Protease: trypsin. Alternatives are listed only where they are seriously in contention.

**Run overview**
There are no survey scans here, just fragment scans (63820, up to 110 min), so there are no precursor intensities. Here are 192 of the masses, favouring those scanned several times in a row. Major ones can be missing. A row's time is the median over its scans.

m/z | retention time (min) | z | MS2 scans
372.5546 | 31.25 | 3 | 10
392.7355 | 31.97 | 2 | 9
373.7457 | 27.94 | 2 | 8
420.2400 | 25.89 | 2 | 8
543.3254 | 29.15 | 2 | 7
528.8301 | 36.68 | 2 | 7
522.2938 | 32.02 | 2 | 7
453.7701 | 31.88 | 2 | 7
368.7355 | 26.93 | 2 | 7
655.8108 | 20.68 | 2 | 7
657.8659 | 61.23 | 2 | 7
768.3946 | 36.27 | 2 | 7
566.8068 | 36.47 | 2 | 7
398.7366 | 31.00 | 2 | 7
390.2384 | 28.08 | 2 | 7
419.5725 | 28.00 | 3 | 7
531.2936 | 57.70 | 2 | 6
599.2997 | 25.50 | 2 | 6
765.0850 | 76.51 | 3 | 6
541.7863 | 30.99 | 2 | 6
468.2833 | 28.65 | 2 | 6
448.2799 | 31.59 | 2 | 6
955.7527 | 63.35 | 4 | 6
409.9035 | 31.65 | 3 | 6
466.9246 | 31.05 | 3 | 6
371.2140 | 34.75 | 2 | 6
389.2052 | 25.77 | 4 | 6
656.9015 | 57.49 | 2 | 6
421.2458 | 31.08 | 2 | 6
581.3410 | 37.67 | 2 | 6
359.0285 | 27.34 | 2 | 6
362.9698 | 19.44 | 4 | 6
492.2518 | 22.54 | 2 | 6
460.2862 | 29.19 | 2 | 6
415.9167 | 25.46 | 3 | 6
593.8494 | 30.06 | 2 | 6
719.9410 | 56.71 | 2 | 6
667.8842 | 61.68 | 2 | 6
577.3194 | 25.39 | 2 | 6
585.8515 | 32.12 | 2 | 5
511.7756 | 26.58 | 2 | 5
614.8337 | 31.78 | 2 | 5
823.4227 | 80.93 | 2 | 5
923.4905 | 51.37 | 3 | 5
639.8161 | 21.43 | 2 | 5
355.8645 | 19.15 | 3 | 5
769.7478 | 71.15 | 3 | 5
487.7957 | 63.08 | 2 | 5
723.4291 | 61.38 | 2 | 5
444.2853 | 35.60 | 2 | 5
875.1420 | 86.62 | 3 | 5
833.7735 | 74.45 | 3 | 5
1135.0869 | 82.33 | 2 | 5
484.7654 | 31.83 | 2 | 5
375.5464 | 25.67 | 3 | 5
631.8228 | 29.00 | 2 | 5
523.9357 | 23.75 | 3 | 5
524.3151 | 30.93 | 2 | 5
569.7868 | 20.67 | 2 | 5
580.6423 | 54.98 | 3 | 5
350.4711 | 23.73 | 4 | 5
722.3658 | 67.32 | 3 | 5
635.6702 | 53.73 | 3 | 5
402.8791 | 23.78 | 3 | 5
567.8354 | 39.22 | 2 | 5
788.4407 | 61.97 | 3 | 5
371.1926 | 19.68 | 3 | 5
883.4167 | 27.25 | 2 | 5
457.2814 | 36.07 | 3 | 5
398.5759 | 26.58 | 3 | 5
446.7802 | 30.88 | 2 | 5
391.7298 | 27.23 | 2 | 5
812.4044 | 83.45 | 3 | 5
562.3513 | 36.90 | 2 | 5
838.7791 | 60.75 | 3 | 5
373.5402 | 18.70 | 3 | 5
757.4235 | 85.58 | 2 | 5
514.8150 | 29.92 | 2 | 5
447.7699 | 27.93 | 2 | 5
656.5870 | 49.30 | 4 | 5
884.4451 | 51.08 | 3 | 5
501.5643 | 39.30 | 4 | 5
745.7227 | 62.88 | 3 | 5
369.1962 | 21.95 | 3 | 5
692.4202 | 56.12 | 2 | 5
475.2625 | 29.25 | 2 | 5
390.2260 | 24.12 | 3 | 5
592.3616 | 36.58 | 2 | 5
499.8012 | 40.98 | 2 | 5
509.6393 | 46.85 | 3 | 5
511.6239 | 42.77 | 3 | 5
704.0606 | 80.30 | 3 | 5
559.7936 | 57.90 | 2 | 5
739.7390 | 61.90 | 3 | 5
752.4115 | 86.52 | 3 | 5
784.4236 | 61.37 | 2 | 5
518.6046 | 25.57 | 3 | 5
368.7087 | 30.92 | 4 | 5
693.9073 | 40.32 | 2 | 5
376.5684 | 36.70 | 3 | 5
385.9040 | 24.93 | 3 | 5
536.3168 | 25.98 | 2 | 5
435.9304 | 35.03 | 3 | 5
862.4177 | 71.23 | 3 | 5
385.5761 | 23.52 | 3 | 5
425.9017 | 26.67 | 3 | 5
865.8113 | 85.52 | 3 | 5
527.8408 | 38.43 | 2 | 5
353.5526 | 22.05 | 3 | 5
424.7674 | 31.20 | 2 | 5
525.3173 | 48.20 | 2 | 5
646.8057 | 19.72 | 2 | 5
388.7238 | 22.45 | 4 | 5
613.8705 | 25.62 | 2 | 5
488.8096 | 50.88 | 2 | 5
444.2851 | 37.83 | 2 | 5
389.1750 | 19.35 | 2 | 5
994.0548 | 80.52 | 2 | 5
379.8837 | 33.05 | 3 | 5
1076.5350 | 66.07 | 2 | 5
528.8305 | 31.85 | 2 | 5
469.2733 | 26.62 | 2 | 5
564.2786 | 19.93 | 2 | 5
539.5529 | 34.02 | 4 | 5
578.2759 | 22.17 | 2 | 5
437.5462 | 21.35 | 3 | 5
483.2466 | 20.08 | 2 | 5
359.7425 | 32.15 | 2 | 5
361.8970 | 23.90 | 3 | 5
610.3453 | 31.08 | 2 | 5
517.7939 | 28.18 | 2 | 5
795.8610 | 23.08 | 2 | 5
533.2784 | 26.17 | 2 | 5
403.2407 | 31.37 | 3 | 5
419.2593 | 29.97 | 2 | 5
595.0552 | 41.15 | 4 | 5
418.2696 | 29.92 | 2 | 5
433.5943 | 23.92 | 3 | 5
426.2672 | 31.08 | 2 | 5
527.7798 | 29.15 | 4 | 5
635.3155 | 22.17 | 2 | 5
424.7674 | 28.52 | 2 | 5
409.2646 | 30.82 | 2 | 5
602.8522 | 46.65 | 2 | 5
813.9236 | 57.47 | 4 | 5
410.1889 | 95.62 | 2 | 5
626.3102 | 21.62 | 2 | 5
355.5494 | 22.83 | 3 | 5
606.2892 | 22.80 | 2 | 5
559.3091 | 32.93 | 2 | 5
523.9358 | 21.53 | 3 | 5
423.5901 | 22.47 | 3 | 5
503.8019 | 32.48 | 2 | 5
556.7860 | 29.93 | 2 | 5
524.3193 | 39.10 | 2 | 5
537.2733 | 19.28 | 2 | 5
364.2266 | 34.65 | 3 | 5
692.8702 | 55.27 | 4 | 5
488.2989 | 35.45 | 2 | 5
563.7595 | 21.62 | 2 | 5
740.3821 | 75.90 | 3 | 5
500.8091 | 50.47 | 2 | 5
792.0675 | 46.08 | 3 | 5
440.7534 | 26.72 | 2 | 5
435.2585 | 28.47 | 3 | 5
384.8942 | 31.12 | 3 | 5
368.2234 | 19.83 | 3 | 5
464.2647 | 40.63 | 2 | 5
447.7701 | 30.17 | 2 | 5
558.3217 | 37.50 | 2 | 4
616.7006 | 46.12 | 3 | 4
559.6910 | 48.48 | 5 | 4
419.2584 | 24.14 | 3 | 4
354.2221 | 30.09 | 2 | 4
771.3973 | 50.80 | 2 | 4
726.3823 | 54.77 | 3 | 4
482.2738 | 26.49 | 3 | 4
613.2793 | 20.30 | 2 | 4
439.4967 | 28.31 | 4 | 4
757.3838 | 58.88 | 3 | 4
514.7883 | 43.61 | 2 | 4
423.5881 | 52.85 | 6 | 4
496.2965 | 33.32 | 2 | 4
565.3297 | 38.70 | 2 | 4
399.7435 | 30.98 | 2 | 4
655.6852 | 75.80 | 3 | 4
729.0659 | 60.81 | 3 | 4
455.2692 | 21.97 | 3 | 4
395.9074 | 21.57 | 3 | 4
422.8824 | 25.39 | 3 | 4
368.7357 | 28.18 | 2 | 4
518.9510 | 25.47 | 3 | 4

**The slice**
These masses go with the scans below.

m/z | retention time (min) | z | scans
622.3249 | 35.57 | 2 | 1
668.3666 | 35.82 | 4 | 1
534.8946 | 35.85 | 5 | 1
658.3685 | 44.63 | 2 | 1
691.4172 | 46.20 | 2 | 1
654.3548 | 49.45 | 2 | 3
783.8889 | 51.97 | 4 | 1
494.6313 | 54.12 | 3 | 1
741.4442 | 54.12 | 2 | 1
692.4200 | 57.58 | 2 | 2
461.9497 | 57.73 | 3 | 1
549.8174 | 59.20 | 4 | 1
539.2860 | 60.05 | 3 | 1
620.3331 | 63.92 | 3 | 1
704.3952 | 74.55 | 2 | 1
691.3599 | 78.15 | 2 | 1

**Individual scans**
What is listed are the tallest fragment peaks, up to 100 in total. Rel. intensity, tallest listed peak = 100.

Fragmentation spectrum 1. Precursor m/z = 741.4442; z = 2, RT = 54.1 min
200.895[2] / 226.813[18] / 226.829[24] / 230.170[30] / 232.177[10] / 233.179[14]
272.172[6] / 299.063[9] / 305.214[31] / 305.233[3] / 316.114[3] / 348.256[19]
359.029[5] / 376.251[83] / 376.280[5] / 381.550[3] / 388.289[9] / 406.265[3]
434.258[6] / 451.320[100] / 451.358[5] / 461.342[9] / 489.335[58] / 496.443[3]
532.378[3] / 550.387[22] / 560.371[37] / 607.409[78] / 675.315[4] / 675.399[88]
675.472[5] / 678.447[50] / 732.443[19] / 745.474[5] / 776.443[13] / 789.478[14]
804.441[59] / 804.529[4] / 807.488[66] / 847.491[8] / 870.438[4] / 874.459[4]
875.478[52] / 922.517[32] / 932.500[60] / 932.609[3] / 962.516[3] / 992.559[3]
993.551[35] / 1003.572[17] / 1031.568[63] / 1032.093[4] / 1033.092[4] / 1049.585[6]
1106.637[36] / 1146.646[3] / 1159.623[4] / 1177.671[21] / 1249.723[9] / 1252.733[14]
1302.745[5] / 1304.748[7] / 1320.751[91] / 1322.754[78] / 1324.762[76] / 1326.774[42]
Peak identities:
ion	m/z
y1	451.32
b4	675.40
b1	376.25
y3	607.41
y5	807.49
b8	1031.57
b7	932.50
b5	804.44
b2	489.34
b6	875.48
y4	678.45
b3	560.37
y8	1106.64
y7	993.55
y6	922.52
cleaved tag	305.21
y2	550.39
precursor-H2O++	732.44
a1	348.26
a8	1003.57
y5-H2O	789.48
a5	776.44
a2	461.34
a3	532.38
internal ADE	316.11
Putative peptide: (tmtpro)-ALADEAGVK(tmtpro) - very strong, 99%

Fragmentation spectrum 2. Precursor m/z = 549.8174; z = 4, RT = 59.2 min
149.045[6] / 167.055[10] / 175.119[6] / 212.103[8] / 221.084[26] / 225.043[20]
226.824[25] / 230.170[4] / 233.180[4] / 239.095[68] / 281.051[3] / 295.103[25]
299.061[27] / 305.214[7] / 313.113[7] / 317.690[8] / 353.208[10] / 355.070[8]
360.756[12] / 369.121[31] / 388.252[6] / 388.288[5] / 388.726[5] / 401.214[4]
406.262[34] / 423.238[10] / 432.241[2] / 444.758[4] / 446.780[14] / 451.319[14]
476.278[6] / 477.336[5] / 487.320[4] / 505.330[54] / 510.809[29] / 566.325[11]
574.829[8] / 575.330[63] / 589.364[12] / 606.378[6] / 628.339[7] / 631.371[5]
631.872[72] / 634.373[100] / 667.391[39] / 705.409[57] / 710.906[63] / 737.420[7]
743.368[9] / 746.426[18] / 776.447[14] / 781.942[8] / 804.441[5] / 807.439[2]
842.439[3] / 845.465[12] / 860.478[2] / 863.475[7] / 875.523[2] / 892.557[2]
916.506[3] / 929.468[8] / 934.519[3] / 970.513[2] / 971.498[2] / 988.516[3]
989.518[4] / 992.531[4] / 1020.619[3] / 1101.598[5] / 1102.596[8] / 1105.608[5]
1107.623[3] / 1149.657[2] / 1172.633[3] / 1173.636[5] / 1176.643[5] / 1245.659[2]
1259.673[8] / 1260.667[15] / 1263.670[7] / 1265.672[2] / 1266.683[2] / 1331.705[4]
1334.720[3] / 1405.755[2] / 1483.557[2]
Peak identities:
ion	m/z
b3	634.37
y8++	631.87
y10++	710.91
y7++	575.33
b4	705.41
b2	505.33
y9++	667.39
b1	406.26
y6++	510.81
y11++	746.43
b5	776.45
y5++	446.78
y3++	360.76
b6-H2O	845.47
y7-H2O++	566.33
y12++	781.94
cleaved tag	305.21
b6	863.48
y11-H2O++	737.42
y1	175.12
a3	606.38
a2	477.34
b9	1176.64
b2-H2O	487.32
b7	934.52
b7-H2O	916.51
y6	1020.62
y5-NH3	875.52
y7	1149.66
y5	892.56
Putative peptide: (tmtpro)-TVEAASALEQGDLK(tmtpro)R - very strong, 99%
Likely co-fragmented peptide: (tmtpro)-GNLMSVDVQPER (3+), giving y3 401.21, b2 476.28, b3 589.36, y5 628.34, y6 743.37, b5 807.44, y7 842.44, y8 929.47

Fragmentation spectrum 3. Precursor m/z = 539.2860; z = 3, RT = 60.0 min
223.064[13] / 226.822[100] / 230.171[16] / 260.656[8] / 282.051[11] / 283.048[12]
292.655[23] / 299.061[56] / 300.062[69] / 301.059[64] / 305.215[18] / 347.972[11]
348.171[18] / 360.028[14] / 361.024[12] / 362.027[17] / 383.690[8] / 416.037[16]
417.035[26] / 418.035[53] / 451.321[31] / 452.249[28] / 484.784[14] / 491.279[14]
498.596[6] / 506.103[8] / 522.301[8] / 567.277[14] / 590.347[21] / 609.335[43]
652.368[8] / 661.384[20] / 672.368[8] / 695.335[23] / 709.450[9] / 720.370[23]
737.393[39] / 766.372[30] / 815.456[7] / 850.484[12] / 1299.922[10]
Peak identities:
ion	m/z
y5	609.34
y6	737.39
b4	766.37
b1	452.25
b3	695.34
y6-NH3	720.37
cleaved tag	305.22
b2	567.28
y7	850.48
y4	522.30
b5-CH4SO	815.46
Putative peptide: (tmtpro)-M(ox)DQALQSYLAR - very strong, 99%

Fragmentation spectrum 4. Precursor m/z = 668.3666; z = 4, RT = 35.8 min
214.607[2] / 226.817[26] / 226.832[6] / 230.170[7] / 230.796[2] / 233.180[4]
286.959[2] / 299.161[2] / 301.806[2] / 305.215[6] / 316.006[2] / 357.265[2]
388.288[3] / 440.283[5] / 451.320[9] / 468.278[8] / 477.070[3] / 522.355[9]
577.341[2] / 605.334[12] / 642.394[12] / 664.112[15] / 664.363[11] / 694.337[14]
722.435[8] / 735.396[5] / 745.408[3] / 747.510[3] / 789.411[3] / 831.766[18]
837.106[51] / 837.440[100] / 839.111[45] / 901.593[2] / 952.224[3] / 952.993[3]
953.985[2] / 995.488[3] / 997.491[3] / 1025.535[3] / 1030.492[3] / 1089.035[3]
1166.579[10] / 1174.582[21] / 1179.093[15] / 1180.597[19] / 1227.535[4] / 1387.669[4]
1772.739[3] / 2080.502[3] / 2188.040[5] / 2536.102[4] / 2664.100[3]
Peak identities:
ion	m/z
precursor-NH3++++	664.11
b9++	694.34
y6++	642.39
b2	605.33
precursor-NH3++++ M+1	664.36
y1	451.32
y2	522.36
y4	722.44
b1	468.28
cleaved tag	305.22
a1	440.28
b9	1387.67
a2	577.34
Putative peptide: (tmtpro)-YHPDRNQGDK(tmtpro)EAEAK(tmtpro) - strong, 90%

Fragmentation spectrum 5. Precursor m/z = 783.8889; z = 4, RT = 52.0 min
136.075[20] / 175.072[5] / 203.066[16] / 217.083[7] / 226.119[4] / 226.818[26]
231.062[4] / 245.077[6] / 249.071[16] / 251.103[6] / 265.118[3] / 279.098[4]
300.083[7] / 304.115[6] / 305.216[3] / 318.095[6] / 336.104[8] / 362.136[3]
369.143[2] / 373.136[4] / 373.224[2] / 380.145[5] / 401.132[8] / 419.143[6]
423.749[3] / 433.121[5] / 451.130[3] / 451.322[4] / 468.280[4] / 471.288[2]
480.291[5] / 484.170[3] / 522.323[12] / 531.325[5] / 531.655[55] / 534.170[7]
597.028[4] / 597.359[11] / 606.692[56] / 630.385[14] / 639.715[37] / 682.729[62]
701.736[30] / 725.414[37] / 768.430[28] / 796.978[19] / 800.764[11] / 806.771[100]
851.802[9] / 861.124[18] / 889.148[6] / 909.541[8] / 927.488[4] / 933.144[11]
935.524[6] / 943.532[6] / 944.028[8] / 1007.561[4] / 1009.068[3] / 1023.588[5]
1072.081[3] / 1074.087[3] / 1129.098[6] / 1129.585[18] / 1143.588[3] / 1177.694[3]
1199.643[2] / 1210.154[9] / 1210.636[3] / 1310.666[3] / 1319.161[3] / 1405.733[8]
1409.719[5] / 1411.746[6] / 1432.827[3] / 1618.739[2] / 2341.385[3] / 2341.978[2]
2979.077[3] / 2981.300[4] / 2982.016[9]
Peak identities:
ion	m/z
b17+++	806.77
b13+++	682.73
b11+++	606.69
b9+++	531.66
b15+++	725.41
b12+++	639.72
b14+++	701.74
b16+++	768.43
Y immonium	136.08
b9++	796.98
b18+++	861.12
internal DS	203.07
y2	249.07
b20+++	933.14
y3	336.10
b11++	909.54
internal TD	217.08
y5-H2O	534.17
y3-H2O	318.10
internal TDS	304.12
internal DY-CO	251.10
internal TDSD	419.14
internal ED	245.08
internal DYT	380.15
b5++	480.29
internal DS-CO	175.07
b13++	1023.59
y4-H2O	433.12
internal GAED	373.14
y2-H2O	231.06
internal PQ	226.12
internal DY	279.10
internal DYT-H2O	362.14
cleaved tag	305.22
b4++	423.75
y4	451.13
internal YT	265.12
b3++	373.22
b5-H2O++	471.29
Putative peptide: (tmtpro)-RFHTLSGGK(tmtpro)PQVEGAEDYTDSDD - very strong, 99%

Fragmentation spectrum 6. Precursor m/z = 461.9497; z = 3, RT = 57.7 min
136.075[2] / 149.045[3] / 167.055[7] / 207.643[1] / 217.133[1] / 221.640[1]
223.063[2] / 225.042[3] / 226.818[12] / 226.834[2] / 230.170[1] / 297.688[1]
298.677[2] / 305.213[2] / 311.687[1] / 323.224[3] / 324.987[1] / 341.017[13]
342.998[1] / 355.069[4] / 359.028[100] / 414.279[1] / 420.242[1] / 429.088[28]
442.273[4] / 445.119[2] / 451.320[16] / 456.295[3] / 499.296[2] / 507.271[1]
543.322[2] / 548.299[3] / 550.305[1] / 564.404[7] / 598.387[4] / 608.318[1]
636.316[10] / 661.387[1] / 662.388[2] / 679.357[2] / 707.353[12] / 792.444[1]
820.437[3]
Peak identities:
ion	m/z
y1	451.32
b4	707.35
b3	636.32
y2	564.40
b5	820.44
a4	679.36
cleaved tag	305.21
a3	608.32
a5	792.44
b2	507.27
b1	420.24
Putative peptide: (tmtpro)-DSEALLK(tmtpro) - very strong, 99%

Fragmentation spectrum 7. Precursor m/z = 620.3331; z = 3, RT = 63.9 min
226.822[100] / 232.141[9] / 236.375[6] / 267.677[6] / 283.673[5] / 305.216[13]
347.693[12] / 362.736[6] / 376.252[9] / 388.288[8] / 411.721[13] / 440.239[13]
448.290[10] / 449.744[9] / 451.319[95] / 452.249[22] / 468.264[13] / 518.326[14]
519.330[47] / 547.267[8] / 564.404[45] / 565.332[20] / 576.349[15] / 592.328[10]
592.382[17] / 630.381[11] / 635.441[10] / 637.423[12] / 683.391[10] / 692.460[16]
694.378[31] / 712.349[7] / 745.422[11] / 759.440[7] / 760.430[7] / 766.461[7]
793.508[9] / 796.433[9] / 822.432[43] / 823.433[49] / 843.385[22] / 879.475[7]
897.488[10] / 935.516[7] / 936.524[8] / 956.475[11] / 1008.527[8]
Peak identities:
ion	m/z
y1	451.32
b4	843.39
cleaved tag	305.22
y3	637.42
b5	956.48
b6++	547.27
y4	766.46
b3	712.35
Putative peptide: (tmtpro)-YDEMLHEVSK(tmtpro) - moderate, 80%
Likely co-fragmented peptide: (tmtpro)-M(ox)IEQIETGAIK(tmtpro) (3+), giving y2 564.40, b2 565.33, y3 635.44, y4 692.46, b3 694.38, y5 793.51, b4 822.43, b5 935.52

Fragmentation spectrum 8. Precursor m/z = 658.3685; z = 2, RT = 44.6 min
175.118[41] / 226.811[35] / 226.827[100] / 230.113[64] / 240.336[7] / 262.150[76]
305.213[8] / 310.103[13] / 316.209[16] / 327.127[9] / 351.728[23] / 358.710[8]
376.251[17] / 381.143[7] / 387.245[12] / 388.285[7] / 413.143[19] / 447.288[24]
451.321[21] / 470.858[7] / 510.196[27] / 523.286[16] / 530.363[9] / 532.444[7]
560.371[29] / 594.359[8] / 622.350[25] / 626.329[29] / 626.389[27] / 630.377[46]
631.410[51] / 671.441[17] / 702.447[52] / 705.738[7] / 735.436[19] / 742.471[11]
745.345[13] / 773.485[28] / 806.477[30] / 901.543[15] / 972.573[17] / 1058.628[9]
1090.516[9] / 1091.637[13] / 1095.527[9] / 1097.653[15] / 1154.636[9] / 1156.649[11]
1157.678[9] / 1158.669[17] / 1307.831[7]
Peak identities:
ion	m/z
y2	230.11
b5	702.45
b4	631.41
b3	560.37
b6	773.49
b2	447.29
b1	376.25
b8	972.57
b7	901.54
y3-NH3	327.13
cleaved tag	305.21
Putative peptide: (tmtpro)-AAIAAAQANPN - very strong, 99%

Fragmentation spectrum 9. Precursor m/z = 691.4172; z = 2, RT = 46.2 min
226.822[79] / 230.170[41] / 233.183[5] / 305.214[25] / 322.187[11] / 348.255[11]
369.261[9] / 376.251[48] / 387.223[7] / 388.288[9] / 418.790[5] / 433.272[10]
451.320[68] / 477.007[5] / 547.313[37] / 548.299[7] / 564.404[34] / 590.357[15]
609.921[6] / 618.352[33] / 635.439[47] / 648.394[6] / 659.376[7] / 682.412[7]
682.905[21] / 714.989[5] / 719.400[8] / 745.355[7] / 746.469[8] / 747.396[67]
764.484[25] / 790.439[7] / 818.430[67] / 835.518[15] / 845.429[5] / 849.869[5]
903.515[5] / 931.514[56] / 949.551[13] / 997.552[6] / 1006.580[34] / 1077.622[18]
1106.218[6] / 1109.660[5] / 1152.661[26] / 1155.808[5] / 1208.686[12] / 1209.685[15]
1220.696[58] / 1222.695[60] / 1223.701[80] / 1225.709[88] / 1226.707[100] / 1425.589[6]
Peak identities:
ion	m/z
y1	451.32
b5	747.40
b6	818.43
b7	931.51
b1	376.25
y3	635.44
b3	547.31
y2	564.40
y7	1006.58
b4	618.35
cleaved tag	305.21
y4	764.48
precursor-NH3++	682.91
y5	835.52
a4	590.36
y6	949.55
a1	348.26
b2	433.27
a5	719.40
y4-H2O	746.47
a6	790.44
precursor-H2O++	682.41
a7	903.52
Putative peptide: (tmtpro)-AGNAEALK(tmtpro) - very strong, 99%

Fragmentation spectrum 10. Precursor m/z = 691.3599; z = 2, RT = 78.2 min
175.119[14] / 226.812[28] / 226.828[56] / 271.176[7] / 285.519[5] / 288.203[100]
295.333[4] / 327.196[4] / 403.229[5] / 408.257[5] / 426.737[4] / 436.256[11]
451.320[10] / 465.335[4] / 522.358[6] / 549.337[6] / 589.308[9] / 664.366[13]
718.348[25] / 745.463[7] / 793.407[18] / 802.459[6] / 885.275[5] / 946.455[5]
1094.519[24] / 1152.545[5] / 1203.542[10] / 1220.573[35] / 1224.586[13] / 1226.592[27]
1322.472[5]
Peak identities:
ion	m/z
y2	288.20
y5	718.35
b6	1094.52
b4	793.41
y1	175.12
b3	664.37
b1	436.26
y4	589.31
y2-NH3	271.18
b2	549.34
a1	408.26
y7	946.46
y3	403.23
Putative peptide: (tmtpro)-MLDEWDLR - very strong, 99%

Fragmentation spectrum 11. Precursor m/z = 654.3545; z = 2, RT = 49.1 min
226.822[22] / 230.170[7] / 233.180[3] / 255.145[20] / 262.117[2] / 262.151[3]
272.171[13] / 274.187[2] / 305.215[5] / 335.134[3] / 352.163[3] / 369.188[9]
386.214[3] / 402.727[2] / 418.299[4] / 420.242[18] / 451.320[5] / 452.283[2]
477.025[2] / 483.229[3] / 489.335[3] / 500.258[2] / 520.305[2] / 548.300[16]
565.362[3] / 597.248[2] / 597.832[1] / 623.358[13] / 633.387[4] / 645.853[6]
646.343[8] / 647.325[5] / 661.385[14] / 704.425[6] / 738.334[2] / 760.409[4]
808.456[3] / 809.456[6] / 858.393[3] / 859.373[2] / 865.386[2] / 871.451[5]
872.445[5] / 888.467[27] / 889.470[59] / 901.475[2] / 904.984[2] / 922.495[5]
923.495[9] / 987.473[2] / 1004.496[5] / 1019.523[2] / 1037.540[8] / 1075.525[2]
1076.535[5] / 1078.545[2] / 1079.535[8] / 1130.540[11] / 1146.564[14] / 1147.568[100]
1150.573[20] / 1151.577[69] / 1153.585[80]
Peak identities:
ion	m/z
y7	888.47
y2-NH3	255.15
b1	420.24
b2	548.30
b3	661.39
y2	272.17
y3-NH3	369.19
y5	647.33
cleaved tag	305.22
b5	922.50
y6	760.41
a3	633.39
y3	386.21
y4-NH3	483.23
b4	808.46
y4	500.26
a2	520.31
Putative peptide: (tmtpro)-DQIFNNPR - very strong, 99%

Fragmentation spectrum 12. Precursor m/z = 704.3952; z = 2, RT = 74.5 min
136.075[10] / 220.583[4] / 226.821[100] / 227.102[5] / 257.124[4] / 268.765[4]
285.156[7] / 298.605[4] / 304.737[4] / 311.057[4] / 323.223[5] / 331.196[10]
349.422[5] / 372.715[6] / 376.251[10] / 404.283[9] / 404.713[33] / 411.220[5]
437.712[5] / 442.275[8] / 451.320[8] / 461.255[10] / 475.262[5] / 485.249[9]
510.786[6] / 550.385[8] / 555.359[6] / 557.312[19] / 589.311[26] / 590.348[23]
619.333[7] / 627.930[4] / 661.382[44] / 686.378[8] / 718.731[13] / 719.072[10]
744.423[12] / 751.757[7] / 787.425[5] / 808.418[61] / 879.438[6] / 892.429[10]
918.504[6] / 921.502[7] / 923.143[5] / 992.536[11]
Peak identities:
ion	m/z
b5	808.42
b4	661.38
b3	590.35
b5-CH4SO	744.42
b7	992.54
b1	404.28
internal QGV	285.16
b6	921.50
internal AQG	257.12
Putative peptide: (tmtpro)-VADAM(ox)LAQGVI - very strong, 99%

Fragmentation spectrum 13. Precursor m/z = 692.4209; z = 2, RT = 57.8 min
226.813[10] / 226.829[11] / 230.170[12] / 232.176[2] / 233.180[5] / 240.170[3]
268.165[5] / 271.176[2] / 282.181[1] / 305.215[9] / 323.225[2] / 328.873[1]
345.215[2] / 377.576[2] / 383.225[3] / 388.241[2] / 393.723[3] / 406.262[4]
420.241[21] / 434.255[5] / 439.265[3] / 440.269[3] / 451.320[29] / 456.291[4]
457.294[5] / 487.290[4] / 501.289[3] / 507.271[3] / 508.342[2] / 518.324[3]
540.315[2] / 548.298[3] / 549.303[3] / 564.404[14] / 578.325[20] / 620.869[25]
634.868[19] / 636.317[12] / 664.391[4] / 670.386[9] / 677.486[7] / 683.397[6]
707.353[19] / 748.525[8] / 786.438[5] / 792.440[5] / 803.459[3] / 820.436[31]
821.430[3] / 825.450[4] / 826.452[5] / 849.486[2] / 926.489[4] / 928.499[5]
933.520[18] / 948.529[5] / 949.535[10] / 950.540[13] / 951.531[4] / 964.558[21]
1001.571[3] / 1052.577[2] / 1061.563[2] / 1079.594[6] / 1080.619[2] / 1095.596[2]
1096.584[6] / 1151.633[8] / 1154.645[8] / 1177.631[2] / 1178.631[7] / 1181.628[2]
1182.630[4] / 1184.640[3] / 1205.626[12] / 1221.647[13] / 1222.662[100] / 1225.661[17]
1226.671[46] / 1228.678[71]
Same neutral mass as scan 6, in a different charge state and at about the same time. Recurring here: scan 6's b1, b2, b3, b4, b5, y1 and y2.
Peak identities:
ion	m/z
b5	820.44
y1	451.32
b1	420.24
b4	707.35
b6	933.52
y2	564.40
b3	636.32
cleaved tag	305.22
y4	748.53
y3	677.49
a5	792.44
b2	507.27
Putative peptide: (tmtpro)-DSEALLK(tmtpro) - very strong, 98%

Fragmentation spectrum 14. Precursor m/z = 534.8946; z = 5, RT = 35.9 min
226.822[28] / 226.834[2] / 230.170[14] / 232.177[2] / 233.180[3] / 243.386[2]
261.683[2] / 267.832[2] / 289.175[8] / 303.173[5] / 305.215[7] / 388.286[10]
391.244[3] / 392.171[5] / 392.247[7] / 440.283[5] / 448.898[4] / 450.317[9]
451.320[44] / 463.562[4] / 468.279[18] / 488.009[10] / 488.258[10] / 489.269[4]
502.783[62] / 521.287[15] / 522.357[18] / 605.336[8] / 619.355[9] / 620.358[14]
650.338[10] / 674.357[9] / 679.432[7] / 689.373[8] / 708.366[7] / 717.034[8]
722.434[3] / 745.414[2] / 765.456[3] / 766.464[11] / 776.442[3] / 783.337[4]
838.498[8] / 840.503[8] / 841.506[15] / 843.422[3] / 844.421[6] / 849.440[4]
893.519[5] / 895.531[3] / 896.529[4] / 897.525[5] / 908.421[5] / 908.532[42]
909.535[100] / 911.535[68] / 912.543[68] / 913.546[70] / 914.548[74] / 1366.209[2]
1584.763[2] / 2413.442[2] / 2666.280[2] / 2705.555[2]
The same neutral mass as scan 4, at another charge and at about the same time. The peaks in common include scan 4's b1, b2, y1, y2 and y4.
Peak identities:
ion	m/z
y1	451.32
y2	522.36
b1	468.28
b11+++	650.34
y13+++	689.37
b2	605.34
b13+++	717.03
cleaved tag	305.22
b2++	303.17
a1	440.28
y4	722.43
y2++	261.68
Putative peptide: (tmtpro)-YHPDRNQGDK(tmtpro)EAEAK(tmtpro) - strong, 90%

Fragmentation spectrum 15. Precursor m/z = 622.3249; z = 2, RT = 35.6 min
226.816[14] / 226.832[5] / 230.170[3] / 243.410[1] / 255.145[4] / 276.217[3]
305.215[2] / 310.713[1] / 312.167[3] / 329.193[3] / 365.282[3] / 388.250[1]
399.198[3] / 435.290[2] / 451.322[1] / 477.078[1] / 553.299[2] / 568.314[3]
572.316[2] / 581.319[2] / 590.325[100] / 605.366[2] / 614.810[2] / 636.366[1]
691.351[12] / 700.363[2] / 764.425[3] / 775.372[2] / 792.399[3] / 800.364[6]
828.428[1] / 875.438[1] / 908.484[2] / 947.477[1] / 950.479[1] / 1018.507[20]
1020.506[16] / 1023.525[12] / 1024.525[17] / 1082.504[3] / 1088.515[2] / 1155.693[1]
Peak identities:
ion	m/z
precursor-CH4SO++	590.33
y6	691.35
y2-NH3	255.15
b4-CH4SO	764.43
y7	792.40
y3	329.19
y3-NH3	312.17
y4-NH3	399.20
y7-NH3	775.37
b6-CH4SO	908.48
cleaved tag	305.22
b2	553.30
b3	700.36
b3-CH4SO	636.37
b4	828.43
Putative peptide: (tmtpro)-M(ox)TFQSGPR - strong, 90%

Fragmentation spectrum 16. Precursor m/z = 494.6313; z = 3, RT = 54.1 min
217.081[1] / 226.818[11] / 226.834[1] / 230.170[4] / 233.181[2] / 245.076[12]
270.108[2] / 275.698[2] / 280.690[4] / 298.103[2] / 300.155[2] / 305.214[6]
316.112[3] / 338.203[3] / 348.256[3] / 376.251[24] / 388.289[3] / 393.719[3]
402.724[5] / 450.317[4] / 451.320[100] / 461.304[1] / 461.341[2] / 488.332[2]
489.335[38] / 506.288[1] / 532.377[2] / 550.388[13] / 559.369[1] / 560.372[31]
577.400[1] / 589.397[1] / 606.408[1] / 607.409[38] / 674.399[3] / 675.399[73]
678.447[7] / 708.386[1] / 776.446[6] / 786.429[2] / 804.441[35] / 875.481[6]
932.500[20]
The same neutral mass as scan 1, in a different charge state and at about the same time. Shared peaks include that scan's b4, b5, b6, b7, y1, y2, y3 and y4.
Peak identities:
ion	m/z
y1	451.32
b4	675.40
b2	489.34
y3	607.41
b5	804.44
b3	560.37
b1	376.25
b7	932.50
y2	550.39
internal DE	245.08
y4	678.45
b6	875.48
cleaved tag	305.21
a5	776.45
a1	348.26
internal ADE	316.11
a3	532.38
a2	461.34
internal LAD	300.16
internal ADE-H2O	298.10
b5-H2O	786.43
y2++	275.70
internal DE-CO	217.08
y3-H2O	589.40
Putative peptide: (tmtpro)-ALADEAGVK(tmtpro) - very strong, 99%

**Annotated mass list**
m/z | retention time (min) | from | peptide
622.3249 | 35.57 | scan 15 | (tmtpro)-M(ox)TFQSGPR
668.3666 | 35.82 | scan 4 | (tmtpro)-YHPDRNQGDK(tmtpro)EAEAK(tmtpro)
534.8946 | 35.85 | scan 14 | (tmtpro)-YHPDRNQGDK(tmtpro)EAEAK(tmtpro)
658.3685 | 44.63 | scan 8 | (tmtpro)-AAIAAAQANPN
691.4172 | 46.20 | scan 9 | (tmtpro)-AGNAEALK(tmtpro)
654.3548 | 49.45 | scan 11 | (tmtpro)-DQIFNNPR
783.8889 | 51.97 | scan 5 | (tmtpro)-RFHTLSGGK(tmtpro)PQVEGAEDYTDSDD
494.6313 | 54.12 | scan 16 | (tmtpro)-ALADEAGVK(tmtpro)
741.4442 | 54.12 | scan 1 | (tmtpro)-ALADEAGVK(tmtpro)
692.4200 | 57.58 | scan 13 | (tmtpro)-DSEALLK(tmtpro)
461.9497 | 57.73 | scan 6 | (tmtpro)-DSEALLK(tmtpro)
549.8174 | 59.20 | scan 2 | (tmtpro)-TVEAASALEQGDLK(tmtpro)R
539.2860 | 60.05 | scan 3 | (tmtpro)-M(ox)DQALQSYLAR
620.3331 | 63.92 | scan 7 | (tmtpro)-YDEMLHEVSK(tmtpro) (uncertain)
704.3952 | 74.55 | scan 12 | (tmtpro)-VADAM(ox)LAQGVI
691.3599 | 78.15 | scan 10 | (tmtpro)-MLDEWDLR